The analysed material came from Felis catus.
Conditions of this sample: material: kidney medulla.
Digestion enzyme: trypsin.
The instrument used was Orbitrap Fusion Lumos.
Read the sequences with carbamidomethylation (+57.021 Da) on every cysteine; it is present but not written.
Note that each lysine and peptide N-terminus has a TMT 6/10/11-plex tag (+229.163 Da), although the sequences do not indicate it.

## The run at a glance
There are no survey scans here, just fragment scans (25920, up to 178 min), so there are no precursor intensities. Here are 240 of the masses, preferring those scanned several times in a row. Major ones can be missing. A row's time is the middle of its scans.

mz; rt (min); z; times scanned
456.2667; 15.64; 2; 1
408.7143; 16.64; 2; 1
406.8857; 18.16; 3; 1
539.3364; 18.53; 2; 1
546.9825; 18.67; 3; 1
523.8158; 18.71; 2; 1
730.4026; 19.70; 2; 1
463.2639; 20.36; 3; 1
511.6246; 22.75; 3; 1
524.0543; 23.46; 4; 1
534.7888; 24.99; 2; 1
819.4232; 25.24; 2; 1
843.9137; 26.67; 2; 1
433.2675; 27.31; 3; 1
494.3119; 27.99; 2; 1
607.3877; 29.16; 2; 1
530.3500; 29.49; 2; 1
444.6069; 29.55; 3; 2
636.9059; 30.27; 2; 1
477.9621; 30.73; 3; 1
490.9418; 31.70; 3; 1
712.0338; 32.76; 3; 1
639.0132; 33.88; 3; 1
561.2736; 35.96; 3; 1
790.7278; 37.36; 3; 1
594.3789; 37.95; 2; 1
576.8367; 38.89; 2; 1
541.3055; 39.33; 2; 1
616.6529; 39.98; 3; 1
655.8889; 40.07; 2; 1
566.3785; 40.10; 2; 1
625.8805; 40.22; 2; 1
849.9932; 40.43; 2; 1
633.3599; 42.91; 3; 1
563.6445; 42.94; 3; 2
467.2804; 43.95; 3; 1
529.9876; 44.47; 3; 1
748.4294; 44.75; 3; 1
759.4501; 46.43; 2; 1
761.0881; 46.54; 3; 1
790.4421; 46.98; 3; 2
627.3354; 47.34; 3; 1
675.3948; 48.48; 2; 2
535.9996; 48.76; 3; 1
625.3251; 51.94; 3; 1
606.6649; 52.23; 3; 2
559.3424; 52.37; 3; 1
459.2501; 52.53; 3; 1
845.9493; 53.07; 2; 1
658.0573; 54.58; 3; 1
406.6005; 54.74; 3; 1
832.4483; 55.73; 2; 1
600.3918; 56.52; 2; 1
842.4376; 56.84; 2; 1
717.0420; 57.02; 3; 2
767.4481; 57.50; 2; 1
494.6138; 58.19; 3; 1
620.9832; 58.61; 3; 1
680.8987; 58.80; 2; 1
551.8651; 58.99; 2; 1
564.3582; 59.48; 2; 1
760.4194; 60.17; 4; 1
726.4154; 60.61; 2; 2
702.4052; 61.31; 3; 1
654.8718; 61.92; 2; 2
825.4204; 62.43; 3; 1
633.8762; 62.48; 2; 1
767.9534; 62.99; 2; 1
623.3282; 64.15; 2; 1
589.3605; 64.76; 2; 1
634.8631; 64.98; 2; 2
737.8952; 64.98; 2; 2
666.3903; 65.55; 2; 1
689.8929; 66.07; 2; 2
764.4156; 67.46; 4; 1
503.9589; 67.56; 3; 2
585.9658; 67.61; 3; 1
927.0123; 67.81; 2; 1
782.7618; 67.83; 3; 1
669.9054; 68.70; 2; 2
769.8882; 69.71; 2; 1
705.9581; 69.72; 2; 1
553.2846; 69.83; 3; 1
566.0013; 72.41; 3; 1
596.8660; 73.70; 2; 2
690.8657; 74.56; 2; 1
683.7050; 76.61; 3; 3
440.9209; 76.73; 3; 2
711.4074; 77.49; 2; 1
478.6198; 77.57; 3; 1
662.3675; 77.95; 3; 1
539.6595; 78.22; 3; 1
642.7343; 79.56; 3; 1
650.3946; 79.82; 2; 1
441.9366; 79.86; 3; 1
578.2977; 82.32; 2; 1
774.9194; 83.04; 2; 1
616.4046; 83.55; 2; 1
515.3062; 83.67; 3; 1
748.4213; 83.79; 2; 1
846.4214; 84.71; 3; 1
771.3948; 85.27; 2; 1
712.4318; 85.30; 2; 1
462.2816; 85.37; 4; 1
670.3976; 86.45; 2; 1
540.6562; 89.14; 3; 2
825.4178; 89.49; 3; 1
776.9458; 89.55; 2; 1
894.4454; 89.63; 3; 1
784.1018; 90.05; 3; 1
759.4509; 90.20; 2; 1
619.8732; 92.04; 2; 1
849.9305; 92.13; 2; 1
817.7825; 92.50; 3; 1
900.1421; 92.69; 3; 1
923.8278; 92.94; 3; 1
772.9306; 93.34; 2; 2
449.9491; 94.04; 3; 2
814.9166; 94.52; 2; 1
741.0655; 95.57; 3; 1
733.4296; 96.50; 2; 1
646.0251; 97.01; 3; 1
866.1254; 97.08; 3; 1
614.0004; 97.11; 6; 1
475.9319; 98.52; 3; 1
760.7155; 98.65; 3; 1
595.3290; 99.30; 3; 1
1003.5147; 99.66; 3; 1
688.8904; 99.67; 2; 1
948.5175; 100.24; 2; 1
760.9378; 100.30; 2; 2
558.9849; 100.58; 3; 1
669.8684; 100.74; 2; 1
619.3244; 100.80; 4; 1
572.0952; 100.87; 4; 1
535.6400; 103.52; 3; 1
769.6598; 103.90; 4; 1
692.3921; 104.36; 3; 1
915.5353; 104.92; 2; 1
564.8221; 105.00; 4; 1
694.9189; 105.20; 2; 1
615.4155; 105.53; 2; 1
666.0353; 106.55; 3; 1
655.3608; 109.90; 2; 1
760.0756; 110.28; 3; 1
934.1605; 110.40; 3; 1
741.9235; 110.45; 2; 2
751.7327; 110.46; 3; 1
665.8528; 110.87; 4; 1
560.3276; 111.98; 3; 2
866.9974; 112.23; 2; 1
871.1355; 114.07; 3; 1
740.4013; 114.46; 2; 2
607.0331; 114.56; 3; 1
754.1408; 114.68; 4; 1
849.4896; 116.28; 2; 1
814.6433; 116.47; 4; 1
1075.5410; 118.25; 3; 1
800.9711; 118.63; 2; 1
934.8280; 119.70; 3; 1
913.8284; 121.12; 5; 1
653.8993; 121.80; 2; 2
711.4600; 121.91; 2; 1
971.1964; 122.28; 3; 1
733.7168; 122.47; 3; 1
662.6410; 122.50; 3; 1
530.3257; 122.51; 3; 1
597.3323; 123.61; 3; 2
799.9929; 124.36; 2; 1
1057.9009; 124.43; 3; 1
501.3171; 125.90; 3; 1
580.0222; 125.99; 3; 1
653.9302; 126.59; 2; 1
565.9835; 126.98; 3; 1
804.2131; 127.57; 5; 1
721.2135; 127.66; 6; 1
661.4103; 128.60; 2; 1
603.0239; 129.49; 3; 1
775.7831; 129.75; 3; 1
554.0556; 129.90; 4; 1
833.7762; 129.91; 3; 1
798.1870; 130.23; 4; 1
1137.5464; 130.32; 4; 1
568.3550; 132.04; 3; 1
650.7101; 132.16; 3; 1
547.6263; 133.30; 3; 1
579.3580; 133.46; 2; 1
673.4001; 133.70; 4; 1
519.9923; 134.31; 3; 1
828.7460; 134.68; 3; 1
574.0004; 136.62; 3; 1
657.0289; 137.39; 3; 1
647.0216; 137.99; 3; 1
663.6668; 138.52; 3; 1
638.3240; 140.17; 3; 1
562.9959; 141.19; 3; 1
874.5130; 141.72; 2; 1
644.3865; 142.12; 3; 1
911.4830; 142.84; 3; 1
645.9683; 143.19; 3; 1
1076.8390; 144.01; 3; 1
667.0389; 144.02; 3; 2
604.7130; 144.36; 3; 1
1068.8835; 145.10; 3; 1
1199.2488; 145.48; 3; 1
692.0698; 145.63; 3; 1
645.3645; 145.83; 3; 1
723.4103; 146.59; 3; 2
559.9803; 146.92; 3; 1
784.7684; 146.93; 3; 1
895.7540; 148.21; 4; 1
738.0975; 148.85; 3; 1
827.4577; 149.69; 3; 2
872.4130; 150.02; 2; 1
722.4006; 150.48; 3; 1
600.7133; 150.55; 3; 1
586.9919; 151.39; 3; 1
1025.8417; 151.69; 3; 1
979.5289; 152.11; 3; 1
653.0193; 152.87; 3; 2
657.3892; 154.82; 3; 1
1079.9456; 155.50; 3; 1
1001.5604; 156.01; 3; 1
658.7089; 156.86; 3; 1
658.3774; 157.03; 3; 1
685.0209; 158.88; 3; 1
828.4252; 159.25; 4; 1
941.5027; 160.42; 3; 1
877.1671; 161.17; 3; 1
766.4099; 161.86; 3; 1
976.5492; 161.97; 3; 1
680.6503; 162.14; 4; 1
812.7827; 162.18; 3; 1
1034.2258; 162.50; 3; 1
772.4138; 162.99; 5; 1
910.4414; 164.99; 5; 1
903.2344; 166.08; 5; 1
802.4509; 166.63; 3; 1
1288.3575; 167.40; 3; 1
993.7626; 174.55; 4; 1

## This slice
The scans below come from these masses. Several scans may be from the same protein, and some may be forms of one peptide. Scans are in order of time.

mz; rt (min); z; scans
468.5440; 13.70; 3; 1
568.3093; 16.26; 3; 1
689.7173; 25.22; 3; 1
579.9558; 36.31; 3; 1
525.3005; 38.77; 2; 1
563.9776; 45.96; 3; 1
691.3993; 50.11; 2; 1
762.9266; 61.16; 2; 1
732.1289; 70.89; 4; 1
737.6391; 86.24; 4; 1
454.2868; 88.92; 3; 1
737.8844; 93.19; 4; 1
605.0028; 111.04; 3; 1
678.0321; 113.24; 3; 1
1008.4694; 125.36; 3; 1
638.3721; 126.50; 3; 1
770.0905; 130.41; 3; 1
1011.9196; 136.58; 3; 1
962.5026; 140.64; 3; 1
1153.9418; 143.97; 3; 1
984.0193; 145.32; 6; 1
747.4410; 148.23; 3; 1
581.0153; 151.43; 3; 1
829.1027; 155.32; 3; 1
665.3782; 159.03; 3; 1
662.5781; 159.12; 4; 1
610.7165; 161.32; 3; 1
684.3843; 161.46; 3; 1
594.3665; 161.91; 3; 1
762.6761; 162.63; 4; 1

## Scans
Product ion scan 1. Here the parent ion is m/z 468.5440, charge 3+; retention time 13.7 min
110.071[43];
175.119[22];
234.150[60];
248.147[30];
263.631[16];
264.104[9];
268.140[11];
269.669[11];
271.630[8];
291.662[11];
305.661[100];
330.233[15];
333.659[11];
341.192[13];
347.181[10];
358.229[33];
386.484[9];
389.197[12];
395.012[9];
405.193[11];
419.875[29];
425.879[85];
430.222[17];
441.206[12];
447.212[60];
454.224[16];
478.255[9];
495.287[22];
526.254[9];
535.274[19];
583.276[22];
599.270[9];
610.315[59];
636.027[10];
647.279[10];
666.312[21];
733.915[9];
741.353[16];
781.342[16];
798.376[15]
Peaks accounted for: y1 +R 175.12, b1 +Q 358.23, b2 +H 495.29, b2++ 248.15, b3 +D 610.32, b3++ 305.66, b4 +M 741.35, b5 +G 798.38, y3-CH4SO 405.19, y5-CH4SO 599.27, a1 330.23, p-CH4SO+++ 447.21, imm(H) 110.07
Leading candidate: QHDMGHM(+15.99)M(+15.99)R
Posterior probability: 70%
Alternative assignments: QHDM(+15.99)GHM(+15.99)MR, 15%; QHDM(+15.99)GHMM(+15.99)R, 10%
Localization is not certain.

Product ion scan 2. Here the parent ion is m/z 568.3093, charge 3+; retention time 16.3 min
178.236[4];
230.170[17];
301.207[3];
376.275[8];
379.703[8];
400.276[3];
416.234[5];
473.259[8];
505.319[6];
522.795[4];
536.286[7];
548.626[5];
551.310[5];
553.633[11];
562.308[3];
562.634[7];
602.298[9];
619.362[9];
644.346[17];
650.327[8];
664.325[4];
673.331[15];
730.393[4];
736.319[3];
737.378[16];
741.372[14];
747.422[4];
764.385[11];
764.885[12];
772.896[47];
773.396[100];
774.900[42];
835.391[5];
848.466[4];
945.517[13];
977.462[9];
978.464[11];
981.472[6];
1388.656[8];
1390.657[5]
Peaks accounted for: y1 +K 376.28, y2 +E 505.32, y3 +N 619.36, y4 +Q 747.42, y5 +T 848.47, y6 +P 945.52, y7++ +R 551.31, y9++ +GE 644.35, b2 +GE 416.23, b3 +G 473.26, b4 +E 602.30, b5++ +R 379.70, b10++ 664.33, y4-NH3 730.39, b5-NH3 741.37, p-H2O+++ 562.31, p-NH3+++ 562.63, whole tag 230.17
Leading candidate: GEGERPTQNEK
Posterior probability: 99%

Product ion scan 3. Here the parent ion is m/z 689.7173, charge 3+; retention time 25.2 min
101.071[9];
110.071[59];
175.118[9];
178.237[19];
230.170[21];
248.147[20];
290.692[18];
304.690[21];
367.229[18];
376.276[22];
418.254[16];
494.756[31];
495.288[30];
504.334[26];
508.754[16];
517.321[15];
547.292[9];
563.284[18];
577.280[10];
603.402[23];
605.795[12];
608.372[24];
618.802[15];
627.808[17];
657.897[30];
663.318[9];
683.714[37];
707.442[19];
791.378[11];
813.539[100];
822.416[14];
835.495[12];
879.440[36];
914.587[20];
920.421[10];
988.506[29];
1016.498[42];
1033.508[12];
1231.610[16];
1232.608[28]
Peaks accounted for: y1 +K 376.28, y2 +Q 504.33, y3 +V 603.40, y5 +PI 813.54, y6 +T 914.59, b3 +EST 547.29, b5 +FQ 822.42, b6 +G 879.44, b7 +H 1016.50, b7++ 508.75, b8++ +H 577.28, b9++ +T 627.81, y7-H2O++ 517.32, b9-H2O++ 618.80, a2 418.25, a7 988.51, p-H2O+++ 683.71, imm(Q) 101.07, imm(H) 110.07, whole tag 230.17
Leading candidate: ESTFQGHHTPIVQK
Posterior probability: 99%

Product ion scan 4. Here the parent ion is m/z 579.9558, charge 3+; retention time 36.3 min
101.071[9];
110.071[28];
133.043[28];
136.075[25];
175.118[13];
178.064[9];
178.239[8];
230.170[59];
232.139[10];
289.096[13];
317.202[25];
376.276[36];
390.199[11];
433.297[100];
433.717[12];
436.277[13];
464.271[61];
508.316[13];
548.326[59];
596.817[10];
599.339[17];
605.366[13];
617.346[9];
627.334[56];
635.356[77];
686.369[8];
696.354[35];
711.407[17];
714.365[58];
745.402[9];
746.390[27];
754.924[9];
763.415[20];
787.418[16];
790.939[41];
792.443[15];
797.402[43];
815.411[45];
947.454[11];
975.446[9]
Peaks accounted for: y1 +K 376.28, y2 +G 433.30, y3 +D 548.33, y4 +S 635.36, y5 +Q 763.42, b1 +S 317.20, b2 +F 464.27, b3 +Y 627.33, b4 +S 714.37, b5 +T 815.41, b6 +C 975.45, y4-H2O 617.35, y5-H2O 745.40, y5-NH3 746.39, b4-H2O 696.35, b5-H2O 797.40, a2 436.28, a3 599.34, a4 686.37, a5 787.42, a6 947.45, int. CQ 289.10, imm(Q) 101.07, imm(C(cam)) 133.04, imm(Y) 136.08, whole tag 230.17
Leading candidate: SFYSTCQSDGK
Posterior probability: 99%

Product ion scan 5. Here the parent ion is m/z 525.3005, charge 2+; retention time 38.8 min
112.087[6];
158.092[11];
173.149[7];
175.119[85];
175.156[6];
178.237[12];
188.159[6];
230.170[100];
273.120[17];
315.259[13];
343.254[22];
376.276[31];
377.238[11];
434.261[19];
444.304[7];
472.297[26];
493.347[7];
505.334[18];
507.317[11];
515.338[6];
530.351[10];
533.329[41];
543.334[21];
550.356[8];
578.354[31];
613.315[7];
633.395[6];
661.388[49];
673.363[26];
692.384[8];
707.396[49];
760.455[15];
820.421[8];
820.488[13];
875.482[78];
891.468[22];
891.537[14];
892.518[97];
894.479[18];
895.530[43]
Peaks accounted for: y1 +R 175.12, y6 673.36, b1 +F 377.24, b2 +G 434.26, b3 +V 533.33, b4 +Q 661.39, b5 +V 760.46, b6 +D 875.48, y1-NH3 158.09, y2-NH3 273.12, a3 505.33, a4 633.40, imm(R-NH3) 112.09, whole tag 230.17
Leading candidate: FGVQVDR
Posterior probability: 99%

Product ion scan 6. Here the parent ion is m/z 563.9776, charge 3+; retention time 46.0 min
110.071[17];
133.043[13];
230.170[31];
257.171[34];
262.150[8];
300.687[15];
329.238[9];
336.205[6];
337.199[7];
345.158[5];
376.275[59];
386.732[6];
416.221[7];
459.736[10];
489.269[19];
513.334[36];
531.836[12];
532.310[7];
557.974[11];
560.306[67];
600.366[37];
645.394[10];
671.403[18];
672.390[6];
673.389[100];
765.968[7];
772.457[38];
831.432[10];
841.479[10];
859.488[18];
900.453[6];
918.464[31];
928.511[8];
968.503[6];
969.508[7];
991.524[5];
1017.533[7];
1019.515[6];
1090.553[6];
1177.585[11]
Peaks accounted for: y1 +K 376.28, y2 +H 513.33, y2++ 257.17, y3 +S 600.37, y3++ 300.69, y4 +A 671.40, y4++ 336.21, y5 +C 831.43, y5++ 416.22, y6 +S 918.46, y6++ 459.74, y7 +V 1017.53, b1 +V 329.24, b2 +C 489.27, b3 +A 560.31, b4 +L 673.39, b5 +V 772.46, b6 +S 859.49, b7 +C 1019.52, b8 +A 1090.55, b9 +S 1177.59, y6-H2O 900.45, b6-H2O 841.48, a3 532.31, a4 645.39, a7 991.52, p-H2O+++ 557.97, int. CAL 345.16, imm(H) 110.07, imm(C(cam)) 133.04, whole tag 230.17
Leading candidate: VCALVSCASHK
Posterior probability: 99%

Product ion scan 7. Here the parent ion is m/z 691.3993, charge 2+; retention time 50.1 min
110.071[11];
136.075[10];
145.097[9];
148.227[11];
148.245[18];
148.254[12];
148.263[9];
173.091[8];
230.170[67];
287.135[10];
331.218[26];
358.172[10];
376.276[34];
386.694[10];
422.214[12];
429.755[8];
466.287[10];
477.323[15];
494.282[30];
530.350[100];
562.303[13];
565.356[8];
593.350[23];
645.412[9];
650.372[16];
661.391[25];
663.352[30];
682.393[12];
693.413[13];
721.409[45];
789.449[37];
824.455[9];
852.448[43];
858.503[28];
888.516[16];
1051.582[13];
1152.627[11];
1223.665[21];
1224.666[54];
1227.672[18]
Peaks accounted for: y1 +K 376.28, y3 +PG 530.35, y4 +M 661.39, y6 +GA 789.45, y7 +V 888.52, y8 +Y 1051.58, b1 +T 331.22, b2 +Y 494.28, b3 +V 593.35, b4 +G 650.37, b5 +A 721.41, b6 +M 852.45, a2 466.29, a3 565.36, a5 693.41, a6 824.46, p-H2O++ 682.39, imm(Y) 136.08, whole tag 230.17
Leading candidate: TYVGAMPGK
Posterior probability: 99%

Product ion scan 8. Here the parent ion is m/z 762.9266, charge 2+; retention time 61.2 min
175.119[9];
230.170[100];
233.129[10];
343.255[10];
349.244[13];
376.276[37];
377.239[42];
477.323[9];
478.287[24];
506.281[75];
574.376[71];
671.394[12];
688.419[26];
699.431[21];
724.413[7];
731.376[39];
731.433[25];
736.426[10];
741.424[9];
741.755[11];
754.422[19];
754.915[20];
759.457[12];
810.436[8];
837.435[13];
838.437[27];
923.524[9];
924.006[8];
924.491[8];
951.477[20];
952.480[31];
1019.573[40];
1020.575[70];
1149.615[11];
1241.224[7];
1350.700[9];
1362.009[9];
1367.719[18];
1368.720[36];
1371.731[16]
Peaks accounted for: y1 +K 376.28, y2 +T 477.32, y3 +P 574.38, y4 +N 688.42, y5 +A 759.46, y7 +PY 1019.57, b1 +F 377.24, b2 +E 506.28, b5 +PYA 837.44, b6 +N 951.48, y4-NH3 671.39, a1 349.24, a2 478.29, whole tag 230.17
Leading candidate: FEPYANPTK
Posterior probability: 99%

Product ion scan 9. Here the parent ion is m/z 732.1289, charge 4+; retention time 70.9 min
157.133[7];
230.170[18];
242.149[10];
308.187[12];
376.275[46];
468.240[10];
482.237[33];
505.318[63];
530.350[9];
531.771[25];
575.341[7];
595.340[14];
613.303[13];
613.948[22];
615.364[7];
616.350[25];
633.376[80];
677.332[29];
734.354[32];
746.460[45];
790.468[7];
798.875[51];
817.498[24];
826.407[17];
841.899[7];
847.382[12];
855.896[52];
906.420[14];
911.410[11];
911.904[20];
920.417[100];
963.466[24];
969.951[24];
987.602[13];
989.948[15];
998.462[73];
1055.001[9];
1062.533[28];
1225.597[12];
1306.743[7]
Peaks accounted for: y1 +K 376.28, y2 +E 505.32, y3 +Q 633.38, y4 +I 746.46, y5 +A 817.50, y7 +GL 987.60, b3 +HID 595.34, b5 +CA 826.41, b6 +H 963.47, b6++ 482.24, b7 +V 1062.53, b7++ 531.77, b8 +Y 1225.60, b8++ 613.30, b9++ +Q 677.33, b10++ +N 734.35, b11++ +E 798.88, b12++ +N 855.90, b13++ +E 920.42, b13+++ 613.95, b14++ +V 969.95, b15++ +G 998.46, b16++ +L 1055.00, y3-H2O 615.36, y3-NH3 616.35, y3-H2O++ 308.19, b12-NH3++ 847.38, b13-H2O++ 911.41, b13-NH3++ 911.90, b15-NH3++ 989.95, int. IQ 242.15, whole tag 230.17
Leading candidate: HIDCAHVYQNENEVGLAIQEK
Posterior probability: 99%

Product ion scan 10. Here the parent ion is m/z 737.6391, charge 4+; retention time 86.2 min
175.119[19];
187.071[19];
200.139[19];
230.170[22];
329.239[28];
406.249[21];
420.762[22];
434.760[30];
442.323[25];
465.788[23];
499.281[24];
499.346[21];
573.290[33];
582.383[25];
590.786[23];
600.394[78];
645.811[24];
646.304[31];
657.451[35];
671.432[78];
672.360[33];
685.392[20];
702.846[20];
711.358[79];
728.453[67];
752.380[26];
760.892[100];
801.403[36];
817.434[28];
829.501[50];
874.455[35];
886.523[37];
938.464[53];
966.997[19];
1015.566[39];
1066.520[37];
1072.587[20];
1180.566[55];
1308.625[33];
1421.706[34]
Peaks accounted for: y1 +R 175.12, y4 +FNH 573.29, y5 +V 672.36, y6 +E 801.40, y7 +H 938.46, y9 +GA 1066.52, y10 +N 1180.57, y10++ 590.79, y11 +Q 1308.63, y12 +L 1421.71, y12++ 711.36, y13++ +V 760.89, y14++ +I 817.43, y15++ +N 874.46, y17++ +GQ 967.00, b1 +V 329.24, b2 +L 442.32, b3 +G 499.35, b4 +T 600.39, b5 +A 671.43, b6 +G 728.45, b7 +T 829.50, b8 +G 886.52, b9 +E 1015.57, b10 +G 1072.59, y11-H2O++ 645.81, y11-NH3++ 646.30, y12-NH3++ 702.85, y13-NH3++ 752.38, b4-H2O 582.38, int. GE 187.07, whole tag 230.17
Leading candidate: VLGTAGTGEGQNIVLQNGAHEVFNHR
Posterior probability: 99%

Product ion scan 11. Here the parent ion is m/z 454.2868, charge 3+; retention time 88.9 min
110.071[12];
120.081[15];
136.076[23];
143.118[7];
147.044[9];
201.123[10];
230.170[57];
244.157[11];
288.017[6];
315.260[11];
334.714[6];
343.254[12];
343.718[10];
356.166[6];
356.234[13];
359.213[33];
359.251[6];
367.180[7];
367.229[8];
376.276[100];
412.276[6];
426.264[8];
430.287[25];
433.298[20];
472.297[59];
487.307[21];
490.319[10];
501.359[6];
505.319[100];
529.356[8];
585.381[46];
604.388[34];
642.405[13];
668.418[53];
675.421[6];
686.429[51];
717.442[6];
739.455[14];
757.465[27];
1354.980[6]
Peaks accounted for: y1 +K 376.28, y2 +E 505.32, y3 +V 604.39, y4 +A 675.42, b1 +E 359.21, b2 +L 472.30, b3 +L 585.38, b4 +T 686.43, b5 +A 757.47, y1-NH3 359.25, y2-H2O 487.31, y2-H2O++ 244.16, b4-H2O 668.42, b5-H2O 739.46, whole tag 230.17
Leading candidate: ELLTAVEK
Posterior probability: 99%

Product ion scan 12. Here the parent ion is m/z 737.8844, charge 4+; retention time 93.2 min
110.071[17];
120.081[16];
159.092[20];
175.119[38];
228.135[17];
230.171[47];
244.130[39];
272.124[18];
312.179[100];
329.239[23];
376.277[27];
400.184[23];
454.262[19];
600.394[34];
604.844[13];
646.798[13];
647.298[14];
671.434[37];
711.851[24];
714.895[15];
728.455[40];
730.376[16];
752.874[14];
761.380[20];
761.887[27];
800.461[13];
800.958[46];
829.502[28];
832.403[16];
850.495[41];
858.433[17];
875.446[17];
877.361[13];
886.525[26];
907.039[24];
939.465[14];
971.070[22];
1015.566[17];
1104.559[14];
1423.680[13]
Compared with scan 10, this peptide measures about 0.98 Da heavier. Shared peaks include that scan's b1, b4, b5, b6, b7, b8, b9 and y1. Shifted by that mass, divided by the ion's charge: that scan's y12++ to 711.85, y13++ to 761.38.
Peaks accounted for: y1 +R 175.12, y2 +H 312.18, y12++ 711.85, y13++ +V 761.38, b1 +V 329.24, b4 +LGT 600.39, b5 +A 671.43, b6 +G 728.46, b7 +T 829.50, b8 +G 886.53, b9 +E 1015.57, y11-NH3++ 646.80, y13-NH3++ 752.87, int. NI 228.14, imm(H) 110.07, imm(F) 120.08, whole tag 230.17, y11-NH3++ iso1 647.30, y13++ iso1 761.89
Leading candidate: VLGTAGTGEGQNIVLQNGAHEVFN(+0.98)HR
Posterior probability: 55%
Alternative assignments: VLGTAGTGEGQNIVLQN(+0.98)GAHEVFNHR, 30%
Localization is not certain.

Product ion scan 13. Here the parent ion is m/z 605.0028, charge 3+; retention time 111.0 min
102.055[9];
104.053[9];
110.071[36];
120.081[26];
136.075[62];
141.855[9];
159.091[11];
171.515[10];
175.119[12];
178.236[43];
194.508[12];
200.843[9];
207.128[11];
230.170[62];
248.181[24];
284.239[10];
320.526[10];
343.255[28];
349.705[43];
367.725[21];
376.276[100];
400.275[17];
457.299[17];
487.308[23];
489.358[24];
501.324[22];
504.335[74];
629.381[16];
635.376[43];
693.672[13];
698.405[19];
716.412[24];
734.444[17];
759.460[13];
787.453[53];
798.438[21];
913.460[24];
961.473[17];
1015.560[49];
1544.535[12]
Peaks accounted for: y1 +K 376.28, y2 +Q 504.34, y3 +M 635.38, y4 +Y 798.44, y5 +D 913.46, b2 +GI 400.28, b3 +T 501.32, b4 +Q 629.38, b5 +S 716.41, b6 +A 787.45, b8 +LD 1015.56, y2-NH3 487.31, b5-H2O 698.41, a6 759.46, imm(M) 104.05, imm(Y) 136.08, whole tag 230.17
Leading candidate: GITQSALDYMQK
Posterior probability: 98%

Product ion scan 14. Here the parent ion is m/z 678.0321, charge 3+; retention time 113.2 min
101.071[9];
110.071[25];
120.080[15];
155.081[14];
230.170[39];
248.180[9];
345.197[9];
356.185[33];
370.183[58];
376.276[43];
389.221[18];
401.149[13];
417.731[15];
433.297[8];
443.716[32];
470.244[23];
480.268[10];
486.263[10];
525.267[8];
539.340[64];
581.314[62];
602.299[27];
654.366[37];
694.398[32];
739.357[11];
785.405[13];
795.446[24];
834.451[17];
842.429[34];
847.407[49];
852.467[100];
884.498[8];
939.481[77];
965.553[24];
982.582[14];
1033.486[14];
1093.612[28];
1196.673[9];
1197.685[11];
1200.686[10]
Peaks accounted for: y1 +K 376.28, y2 +Y 539.34, y3 +D 654.37, y4 +M 785.41, y5 +G 842.43, y6 +P 939.48, y6++ 470.24, b2 +SY 480.27, b3 +T 581.31, b4 +I 694.40, b5 +T 795.45, b6 +G 852.47, b7 +L 965.55, b8 +Q 1093.61, y7-H2O++ 525.27, b6-H2O 834.45, int. PG 155.08, int. PGMD 401.15, imm(Q) 101.07, whole tag 230.17
Leading candidate: SYTITGLQPGMDYK
Posterior probability: 99%
Looks chimeric with: DEAGHFLWPGFGENAR/3 at m/z 678.00, with b4 602.30, b5 739.36, y8 847.41, y9 1033.49

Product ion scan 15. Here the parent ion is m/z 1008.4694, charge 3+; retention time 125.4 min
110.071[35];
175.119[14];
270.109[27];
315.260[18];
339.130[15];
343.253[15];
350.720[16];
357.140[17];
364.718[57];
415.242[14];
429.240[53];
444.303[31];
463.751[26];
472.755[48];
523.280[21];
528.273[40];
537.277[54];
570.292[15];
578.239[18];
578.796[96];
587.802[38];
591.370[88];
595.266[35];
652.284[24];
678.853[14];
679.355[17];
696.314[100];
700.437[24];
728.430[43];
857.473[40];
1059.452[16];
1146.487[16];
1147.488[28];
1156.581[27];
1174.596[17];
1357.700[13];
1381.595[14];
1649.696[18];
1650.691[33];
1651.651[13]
Peaks accounted for: y1 +R 175.12, y4 +PYC 595.27, y5 +T 696.31, y8 +TFD 1059.45, y9 +S 1146.49, y14 1649.70, b1 +I 343.25, b2 +T 444.30, b3 +F 591.37, b4 +H 728.43, b4++ 364.72, b5 +E 857.47, b5++ 429.24, b6++ +S 472.76, b7++ +E 537.28, b8 +T 1174.60, b8++ 587.80, y4-NH3 578.24, b6-H2O++ 463.75, b7-H2O++ 528.27, b8-H2O 1156.58, b8-H2O++ 578.80, b10-H2O++ 678.85, a1 315.26, a4 700.44, int. PGD 270.11, int. SPGD 357.14, imm(H) 110.07, b10-H2O++ iso1 679.36, y14 iso1 1650.69
Leading candidate: ITFHESETLSPGDSFSTFDTPYCR
Posterior probability: 99%

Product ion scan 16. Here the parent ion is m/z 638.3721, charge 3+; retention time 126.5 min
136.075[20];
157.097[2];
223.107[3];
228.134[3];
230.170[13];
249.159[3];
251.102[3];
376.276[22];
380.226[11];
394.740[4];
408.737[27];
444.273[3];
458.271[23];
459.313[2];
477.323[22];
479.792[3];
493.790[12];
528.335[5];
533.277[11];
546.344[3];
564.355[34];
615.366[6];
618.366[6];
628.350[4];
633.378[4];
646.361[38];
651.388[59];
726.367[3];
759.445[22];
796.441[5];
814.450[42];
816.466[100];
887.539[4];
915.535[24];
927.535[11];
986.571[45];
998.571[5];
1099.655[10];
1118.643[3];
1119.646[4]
Peaks accounted for: y1 +K 376.28, y2 +T 477.32, y3 +S 564.36, y4 +S 651.39, y5 +Y 814.45, y6 +L 927.54, y7 +A 998.57, b3 +ESS 533.28, b4 +I 646.36, b5 +I 759.45, b6 +G 816.47, b7 +V 915.54, b8 +A 986.57, b9 +L 1099.66, y2-H2O 459.31, y3-H2O 546.34, y4-H2O 633.38, y5-H2O 796.44, b4-H2O 628.35, a4 618.37, a7 887.54, int. GV 157.10, int. YS-CO 223.11, int. GVA 228.13, int. YS 251.10, imm(Y) 136.08, whole tag 230.17
Leading candidate: ESSIIGVALYSSTK
Posterior probability: 99%

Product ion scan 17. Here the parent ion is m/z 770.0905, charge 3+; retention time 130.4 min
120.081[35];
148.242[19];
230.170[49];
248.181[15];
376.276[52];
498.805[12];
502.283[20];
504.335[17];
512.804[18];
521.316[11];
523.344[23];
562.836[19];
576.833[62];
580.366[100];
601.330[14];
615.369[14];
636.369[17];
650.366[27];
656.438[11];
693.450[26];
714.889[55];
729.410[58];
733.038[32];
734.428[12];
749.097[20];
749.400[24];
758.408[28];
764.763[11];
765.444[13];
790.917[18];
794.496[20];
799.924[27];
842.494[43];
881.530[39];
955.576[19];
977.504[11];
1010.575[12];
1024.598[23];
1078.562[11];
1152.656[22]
Peaks accounted for: y1 +K 376.28, y2 +Q 504.34, y4 +TE 734.43, y6 +DQ 977.50, y7 +T 1078.56, b3 +SNA 502.28, b4 +L 615.37, b5 +N 729.41, b6 +I 842.49, b7 +I 955.58, imm(F) 120.08, whole tag 230.17
Leading candidate: SNALNIIFQTDQTEQK
Posterior probability: 99%
Looks chimeric with: VRPAELEQFESTIGFK/3 at m/z 770.43, with y2 523.34, y3 580.37, y4 693.45, y5 794.50, y6 881.53, y7 1010.58, b7 1024.60, b8 1152.66

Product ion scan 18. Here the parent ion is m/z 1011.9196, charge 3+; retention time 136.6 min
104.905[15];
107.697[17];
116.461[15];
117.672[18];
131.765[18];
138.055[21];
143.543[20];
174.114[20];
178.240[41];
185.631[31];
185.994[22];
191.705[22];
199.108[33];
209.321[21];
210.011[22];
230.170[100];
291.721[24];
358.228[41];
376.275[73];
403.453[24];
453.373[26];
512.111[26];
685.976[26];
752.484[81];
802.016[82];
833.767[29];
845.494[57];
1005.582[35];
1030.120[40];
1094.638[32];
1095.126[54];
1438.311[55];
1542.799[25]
Peaks accounted for: y1 +K 376.28, y6 845.49, b1 +Q 358.23, b12++ 752.48, b13++ +V 802.02, b17++ 1030.12, b18++ +E 1094.64, p-H2O+++ 1005.58, whole tag 230.17
Leading candidate: QLQALGLRPLLAVPTEEEPDSAVK picked at isotope +1
Posterior probability: 90%

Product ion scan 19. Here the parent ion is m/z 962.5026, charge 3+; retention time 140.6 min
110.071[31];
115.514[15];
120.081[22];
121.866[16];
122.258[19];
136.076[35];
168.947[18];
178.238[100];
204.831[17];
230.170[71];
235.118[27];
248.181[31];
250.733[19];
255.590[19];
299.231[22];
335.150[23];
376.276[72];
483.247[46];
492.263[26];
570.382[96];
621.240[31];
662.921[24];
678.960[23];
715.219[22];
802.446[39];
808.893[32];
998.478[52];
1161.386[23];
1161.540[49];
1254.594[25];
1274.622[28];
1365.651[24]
Peaks accounted for: y1 +K 376.28, y3 +PP 570.38, b2 +FD 492.26, b6 998.48, b7 +Y 1161.54, b8 +I 1274.62, imm(H) 110.07, imm(F) 120.08, imm(Y) 136.08, whole tag 230.17
Leading candidate: FDYSQQYIPHGYMELTIPPK
Posterior probability: 90%

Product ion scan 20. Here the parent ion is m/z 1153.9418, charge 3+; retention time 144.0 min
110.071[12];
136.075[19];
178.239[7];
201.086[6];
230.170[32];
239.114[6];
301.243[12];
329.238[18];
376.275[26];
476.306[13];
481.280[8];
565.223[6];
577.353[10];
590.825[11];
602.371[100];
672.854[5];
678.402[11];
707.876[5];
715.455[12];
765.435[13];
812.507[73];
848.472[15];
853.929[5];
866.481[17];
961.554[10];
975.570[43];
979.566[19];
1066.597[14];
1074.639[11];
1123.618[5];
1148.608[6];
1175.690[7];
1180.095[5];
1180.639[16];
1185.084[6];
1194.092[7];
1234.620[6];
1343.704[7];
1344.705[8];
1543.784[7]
Peaks accounted for: y1 +K 376.28, y3 +PE 602.37, y4 +L 715.46, y5 +P 812.51, y6 +Y 975.57, y7 +V 1074.64, y8 +T 1175.69, b1 +V 329.24, b2 +F 476.31, b3 +T 577.35, b4 +T 678.40, b5 +S 765.44, b6 +T 866.48, b7 +I 979.57, b8 +S 1066.60, b9 +G 1123.62, b10 +G 1180.64, b11 +Y 1343.70, b13 +AE 1543.78, b6-H2O 848.47, b7-H2O 961.55, a1 301.24, int. AE 201.09, int. HT 239.11, imm(H) 110.07, imm(Y) 136.08, whole tag 230.17, b11 iso1 1344.71
Leading candidate: VFTTSTISGGYAEYALAADHTVYPLPEK
Posterior probability: 99%

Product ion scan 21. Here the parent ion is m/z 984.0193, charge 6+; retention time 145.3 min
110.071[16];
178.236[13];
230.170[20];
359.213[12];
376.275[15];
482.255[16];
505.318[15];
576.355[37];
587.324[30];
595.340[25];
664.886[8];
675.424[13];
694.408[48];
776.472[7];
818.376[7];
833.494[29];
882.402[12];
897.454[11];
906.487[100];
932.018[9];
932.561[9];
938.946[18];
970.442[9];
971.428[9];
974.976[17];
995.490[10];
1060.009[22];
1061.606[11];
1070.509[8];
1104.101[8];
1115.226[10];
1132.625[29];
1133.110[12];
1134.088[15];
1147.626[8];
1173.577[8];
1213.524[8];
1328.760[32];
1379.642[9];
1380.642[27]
Peaks accounted for: no ion series assigned
Leading candidate: unidentified

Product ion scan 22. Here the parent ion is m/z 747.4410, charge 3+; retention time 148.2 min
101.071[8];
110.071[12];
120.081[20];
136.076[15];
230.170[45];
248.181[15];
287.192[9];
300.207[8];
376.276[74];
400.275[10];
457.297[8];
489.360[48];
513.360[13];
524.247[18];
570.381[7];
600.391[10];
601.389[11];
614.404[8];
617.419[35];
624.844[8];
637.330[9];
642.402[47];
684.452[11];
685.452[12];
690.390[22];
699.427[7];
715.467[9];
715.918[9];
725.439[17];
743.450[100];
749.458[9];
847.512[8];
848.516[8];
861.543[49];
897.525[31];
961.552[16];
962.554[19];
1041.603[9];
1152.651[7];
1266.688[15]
Peaks accounted for: y1 +K 376.28, y2 +L 489.36, y3 +Q 617.42, y5 +LM 861.54, b1 +G 287.19, b2 +L 400.28, b3 +L 513.36, b4 +E 642.40, b5 +T 743.45, b7 +PG 897.53, b10 +PTG 1152.65, b11 +N 1266.69, y3-NH3 600.39, b5-H2O 725.44, a4 614.40, int. PGPTGN 524.25, imm(Q) 101.07, whole tag 230.17
Leading candidate: GLLETPGPTGNILMQLK
Posterior probability: 99%

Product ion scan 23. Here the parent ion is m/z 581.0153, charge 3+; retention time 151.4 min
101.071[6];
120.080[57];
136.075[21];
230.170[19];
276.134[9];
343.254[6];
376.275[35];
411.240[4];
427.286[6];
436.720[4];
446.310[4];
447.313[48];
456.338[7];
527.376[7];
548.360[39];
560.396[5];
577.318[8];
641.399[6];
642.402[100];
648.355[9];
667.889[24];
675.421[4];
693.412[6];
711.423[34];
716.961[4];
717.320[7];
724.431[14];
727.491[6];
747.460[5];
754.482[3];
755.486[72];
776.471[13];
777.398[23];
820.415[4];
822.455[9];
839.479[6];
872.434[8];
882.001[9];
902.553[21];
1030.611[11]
Peaks accounted for: y1 +K 376.28, y2 +A 447.31, y3 +T 548.36, y4 +Y 711.42, y5 +Q 839.48, b1 +I 343.25, b2 +I 456.34, b3 +A 527.38, b4 +D 642.40, b5 +I 755.49, b6 +F 902.55, b7 +Q 1030.61, y4-H2O 693.41, y5-NH3 822.46, y5-H2O++ 411.24, a5 727.49, int. FQ 276.13, imm(Q) 101.07, imm(F) 120.08, imm(Y) 136.08, whole tag 230.17
Leading candidate: IIADIFQYTAK
Posterior probability: 99%
Looks chimeric with: AEFAEISKLVTDLAK/4 at m/z 581.35, with y3 560.40, b3 577.32, b4 648.36, y4 675.42, y5 776.47, b5 777.40

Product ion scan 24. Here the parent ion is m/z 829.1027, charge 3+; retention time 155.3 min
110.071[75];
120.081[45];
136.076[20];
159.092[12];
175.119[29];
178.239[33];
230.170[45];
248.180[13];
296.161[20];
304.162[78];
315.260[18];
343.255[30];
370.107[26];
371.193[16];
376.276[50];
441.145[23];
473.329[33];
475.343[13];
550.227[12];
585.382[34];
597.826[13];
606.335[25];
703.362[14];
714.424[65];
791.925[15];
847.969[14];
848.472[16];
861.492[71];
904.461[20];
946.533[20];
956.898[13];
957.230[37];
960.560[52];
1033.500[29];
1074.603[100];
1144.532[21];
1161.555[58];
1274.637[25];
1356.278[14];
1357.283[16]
Peaks accounted for: y1 +R 175.12, y2 +E 304.16, y4 +MD 550.23, y7 +LQI 904.46, y8 +E 1033.50, y9 +Q 1161.56, y10 +I 1274.64, b1 +L 343.26, b3 +LE 585.38, b4 +E 714.42, b5 +F 861.49, b6 +V 960.56, b7 +N 1074.60, b8++ +H 606.34, b12++ 847.97, y9-NH3 1144.53, b8-NH3++ 597.83, a1 315.26, int. IQE 371.19, imm(H) 110.07, imm(F) 120.08, whole tag 230.17, b12++ iso1 848.47
Leading candidate: LLEEFVNHIQELQIMDER
Posterior probability: 99%

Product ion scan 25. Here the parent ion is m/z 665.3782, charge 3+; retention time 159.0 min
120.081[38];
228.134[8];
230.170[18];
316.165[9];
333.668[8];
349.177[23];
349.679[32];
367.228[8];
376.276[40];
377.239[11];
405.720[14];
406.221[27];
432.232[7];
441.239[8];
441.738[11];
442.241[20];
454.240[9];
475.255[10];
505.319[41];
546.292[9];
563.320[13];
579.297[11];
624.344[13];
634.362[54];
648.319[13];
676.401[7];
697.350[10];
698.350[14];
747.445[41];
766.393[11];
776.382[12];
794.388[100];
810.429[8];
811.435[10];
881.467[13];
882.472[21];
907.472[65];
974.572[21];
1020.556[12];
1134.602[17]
Peaks accounted for: y1 +K 376.28, y2 +E 505.32, y3 +E 634.36, y4 +L 747.45, y6 +NL 974.57, b2 +DS 432.23, b3 +F 579.30, b5 +SQ 794.39, b6 +L 907.47, b7 +I 1020.56, b8 +N 1134.60, b4-H2O 648.32, b5-H2O 776.38, a5 766.39, int. IN 228.13, imm(F) 120.08, whole tag 230.17
Leading candidate: DSFSQLINLLEEK
Posterior probability: 99%

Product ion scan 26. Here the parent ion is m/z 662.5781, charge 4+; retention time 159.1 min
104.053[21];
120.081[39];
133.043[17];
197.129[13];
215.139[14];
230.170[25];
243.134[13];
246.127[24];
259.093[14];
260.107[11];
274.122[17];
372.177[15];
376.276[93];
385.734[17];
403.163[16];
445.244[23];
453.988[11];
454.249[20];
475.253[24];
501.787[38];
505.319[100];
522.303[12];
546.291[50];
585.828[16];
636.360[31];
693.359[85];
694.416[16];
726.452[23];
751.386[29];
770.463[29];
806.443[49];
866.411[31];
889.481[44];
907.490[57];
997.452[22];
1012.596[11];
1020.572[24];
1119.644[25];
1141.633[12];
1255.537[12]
Peaks accounted for: y1 +K 376.28, y2 +E 505.32, y3 +M 636.36, y4 +D 751.39, y5 +D 866.41, y6 +M 997.45, y8 +EE 1255.54, b2 +NM 475.25, b3 +A 546.29, b4 +F 693.36, b5 +L 806.44, b6 +T 907.49, b7 +I 1020.57, b8 +V 1119.64, b6-H2O 889.48, int. LT-H2O 197.13, int. LT 215.14, int. LE 243.13, int. CL-CO 246.13, int. EE 259.09, int. VC 260.11, int. CL 274.12, int. LEE 372.18, int. CLE 403.16, imm(M) 104.05, imm(F) 120.08, imm(C(cam)) 133.04, whole tag 230.17
Leading candidate: NMAFLTIVCLEEMDDMEK
Posterior probability: 99%

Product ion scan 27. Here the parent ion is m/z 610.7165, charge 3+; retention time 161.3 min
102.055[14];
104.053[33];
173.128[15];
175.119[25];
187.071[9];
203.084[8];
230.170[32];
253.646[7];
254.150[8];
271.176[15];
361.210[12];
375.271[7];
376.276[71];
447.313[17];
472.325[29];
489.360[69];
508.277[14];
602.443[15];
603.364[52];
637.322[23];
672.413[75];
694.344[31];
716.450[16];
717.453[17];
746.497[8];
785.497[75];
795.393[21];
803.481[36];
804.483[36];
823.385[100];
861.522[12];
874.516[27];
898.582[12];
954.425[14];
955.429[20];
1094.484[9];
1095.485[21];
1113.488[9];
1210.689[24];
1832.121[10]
Peaks accounted for: y1 +K 376.28, y2 +L 489.36, y3 +I 602.44, y5 +GS 746.50, y6 +D 861.52, b4 672.41, b5 +I 785.50, b6 +L 898.58, b10-H2O 1210.69, whole tag 230.17
Leading candidate: TLLDILADGSILK
Posterior probability: 99%
Looks chimeric with: MFEGEMASLMAILR/3 at m/z 609.98, with y1 175.12, y4 472.33, b2 508.28, y5 603.36, b3 637.32, b4 694.34, y6 716.45, y7 803.48, b5 823.39, y8 874.52, b6 954.43

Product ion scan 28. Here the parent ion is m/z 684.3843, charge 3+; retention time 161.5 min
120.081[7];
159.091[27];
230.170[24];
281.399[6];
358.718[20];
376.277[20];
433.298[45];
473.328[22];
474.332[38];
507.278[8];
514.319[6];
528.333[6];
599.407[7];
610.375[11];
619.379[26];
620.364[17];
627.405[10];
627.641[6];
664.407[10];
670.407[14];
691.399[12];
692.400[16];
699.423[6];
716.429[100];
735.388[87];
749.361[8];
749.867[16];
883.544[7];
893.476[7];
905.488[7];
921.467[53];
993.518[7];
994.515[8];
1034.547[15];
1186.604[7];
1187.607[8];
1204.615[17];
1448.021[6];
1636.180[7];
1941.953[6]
Peaks accounted for: y1 +K 376.28, y2 +G 433.30, y3 +W 619.38, y4 +P 716.43, y4++ 358.72, b2 +NY 507.28, b3 +L 620.36, b4 +D 735.39, b5 +W 921.47, b6 +L 1034.55, b8-H2O 1204.62, a5 893.48, imm(W) 159.09, whole tag 230.17
Leading candidate: NYLDWLTSIPWGK
Posterior probability: 99%

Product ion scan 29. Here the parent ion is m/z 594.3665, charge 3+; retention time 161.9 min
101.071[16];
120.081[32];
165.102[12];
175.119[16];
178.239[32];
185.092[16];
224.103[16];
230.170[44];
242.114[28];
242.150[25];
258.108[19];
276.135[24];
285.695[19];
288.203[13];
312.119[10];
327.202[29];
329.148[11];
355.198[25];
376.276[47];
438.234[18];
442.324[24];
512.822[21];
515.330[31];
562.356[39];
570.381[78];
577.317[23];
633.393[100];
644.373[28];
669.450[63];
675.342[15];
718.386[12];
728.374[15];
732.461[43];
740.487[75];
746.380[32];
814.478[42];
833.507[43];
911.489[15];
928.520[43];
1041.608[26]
Peaks accounted for: y1 +R 175.12, y2 +L 288.20, y4 +NI 515.33, y5 +E 644.37, y7 +GL 814.48, y8 +N 928.52, y9 +L 1041.61, b2 +IV 442.32, b3 +Q 570.38, b4 +V 669.45, b5 +A 740.49, y8-NH3 911.49, int. VQV 327.20, imm(Q) 101.07, whole tag 230.17
Leading candidate: IVQVALNGLENILR
Posterior probability: 99%

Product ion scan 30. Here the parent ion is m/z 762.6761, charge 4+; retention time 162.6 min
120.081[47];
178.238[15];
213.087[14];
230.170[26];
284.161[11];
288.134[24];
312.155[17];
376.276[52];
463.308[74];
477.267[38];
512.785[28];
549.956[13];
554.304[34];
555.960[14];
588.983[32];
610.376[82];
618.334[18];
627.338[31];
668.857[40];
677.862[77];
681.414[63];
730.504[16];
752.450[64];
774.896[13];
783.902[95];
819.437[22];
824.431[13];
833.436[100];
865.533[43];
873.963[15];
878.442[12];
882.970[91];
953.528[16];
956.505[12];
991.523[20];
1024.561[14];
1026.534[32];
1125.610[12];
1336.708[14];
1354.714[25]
Peaks accounted for: y1 +K 376.28, y2 +S 463.31, y3 +F 610.38, y4 +A 681.41, y5 +A 752.45, y6 +L 865.53, b7 953.53, b7++ 477.27, b8 +A 1024.56, b8++ 512.79, b9 +T 1125.61, b10++ +Q 627.34, b11 +T 1354.71, b11++ 677.86, b13++ +PD 783.90, b14++ +V 833.44, b15++ +V 882.97, b16++ +F 956.51, b24++ 1336.71, b9-H2O++ 554.30, b10-H2O++ 618.33, b11-H2O++ 668.86, b13-H2O++ 774.90, b14-H2O++ 824.43, b15-H2O++ 873.96, b18-H2O++ 1026.53, int. PD 213.09, int. PDV 312.16, imm(F) 120.08, whole tag 230.17
Leading candidate: GIHSTIDATQTPDVVFASILAAFSK
Posterior probability: 99%

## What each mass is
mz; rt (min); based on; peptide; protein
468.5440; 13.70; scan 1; QHDMGHM(+15.99)M(+15.99)R (site uncertain); FN1
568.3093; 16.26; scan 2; GEGERPTQNEK; HNRNPM
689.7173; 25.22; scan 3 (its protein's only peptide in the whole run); ESTFQGHHTPIVQK; MT-CO3 (rests on one peptide)
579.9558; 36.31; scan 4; SFYSTCQSDGK; C1S
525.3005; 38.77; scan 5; FGVQVDR; CTTN
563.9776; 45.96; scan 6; VCALVSCASHK; AKR1B1
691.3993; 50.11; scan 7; TYVGAMPGK; LONP1
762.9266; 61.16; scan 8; FEPYANPTK; HNRNPM
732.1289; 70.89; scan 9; HIDCAHVYQNENEVGLAIQEK; AKR1B1
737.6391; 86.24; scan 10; VLGTAGTGEGQNIVLQNGAHEVFNHR; CRYZ
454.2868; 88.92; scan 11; ELLTAVEK; KMO
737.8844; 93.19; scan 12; VLGTAGTGEGQNIVLQNGAHEVFN(+0.98)HR (site uncertain); CRYZ
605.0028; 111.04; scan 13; GITQSALDYMQK; UBR4
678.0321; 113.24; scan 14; SYTITGLQPGMDYK; FN1
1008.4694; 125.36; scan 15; ITFHESETLSPGDSFSTFDTPYCR; NIT2
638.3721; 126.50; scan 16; ESSIIGVALYSSTK; CRYZ
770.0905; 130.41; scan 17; SNALNIIFQTDQTEQK; C1S
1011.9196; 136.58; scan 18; QLQALGLRPLLAVPTEEEPDSAVK picked at isotope +1; PRODH2
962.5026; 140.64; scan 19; FDYSQQYIPHGYMELTIPPK; KMO
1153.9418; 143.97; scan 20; VFTTSTISGGYAEYALAADHTVYPLPEK; CRYZ
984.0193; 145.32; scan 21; unassigned; -
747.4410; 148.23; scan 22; GLLETPGPTGNILMQLK; PRODH2
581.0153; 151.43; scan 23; IIADIFQYTAK; MMUT
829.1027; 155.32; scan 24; LLEEFVNHIQELQIMDER; EXOC5
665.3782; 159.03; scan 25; DSFSQLINLLEEK; ARL15
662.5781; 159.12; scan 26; NMAFLTIVCLEEMDDMEK; IFI30
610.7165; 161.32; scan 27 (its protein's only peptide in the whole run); TLLDILADGSILK; EXD2 (rests on one peptide)
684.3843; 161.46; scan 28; NYLDWLTSIPWGK; LONP1
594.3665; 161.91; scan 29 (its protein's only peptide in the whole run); IVQVALNGLENILR; KPNA5 (rests on one peptide)
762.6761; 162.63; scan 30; GIHSTIDATQTPDVVFASILAAFSK; AK2

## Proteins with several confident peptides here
- Scans 1 and 14: 2 peptides of Fibronectin (FN1, A0ABI7ZUC0). These scans cover residues 487-495 and 1958-1971 of its 2475 residues.
- Scans 2 and 8: 2 peptides of RRM domain-containing protein (HNRNPM, A0ABI7ZIK1). These scans cover residues 104-114 and 127-135 of its 781 residues.
- Scans 4 and 17: 2 peptides of Complement C1s (C1S, A0ABI7YR20). These scans cover residues 271-286 and 342-352 of its 695 residues.
- Scans 6 and 9: 2 peptides of NADP-dependent oxidoreductase domain-containing protein (AKR1B1, A0ABI7WVV4). These scans cover residues 42-62 and 298-308 of its 316 residues.
- Scans 7 and 28: 2 peptides of Lon protease homolog, mitochondrial (LONP1, A0ABI7ZML1). These scans cover residues 461-473 and 565-573 of its 960 residues.
- Scans 10, 12, 16 and 20: 3 peptides of Enoyl reductase (ER) domain-containing protein (CRYZ, A0ABI7XTE9). These scans cover residues 114-141, 197-222 and 284-297 of its 351 residues.
- Scans 11 and 19: 2 peptides of Kynurenine 3-monooxygenase (KMO, A0ABI7WF44). These scans cover residues 117-124 and 183-202 of its 477 residues.
- Scans 18 and 22: 2 peptides of Proline dehydrogenase (PRODH2, A0ABI7WY15). These scans cover residues 100-123 and 145-161 of its 461 residues.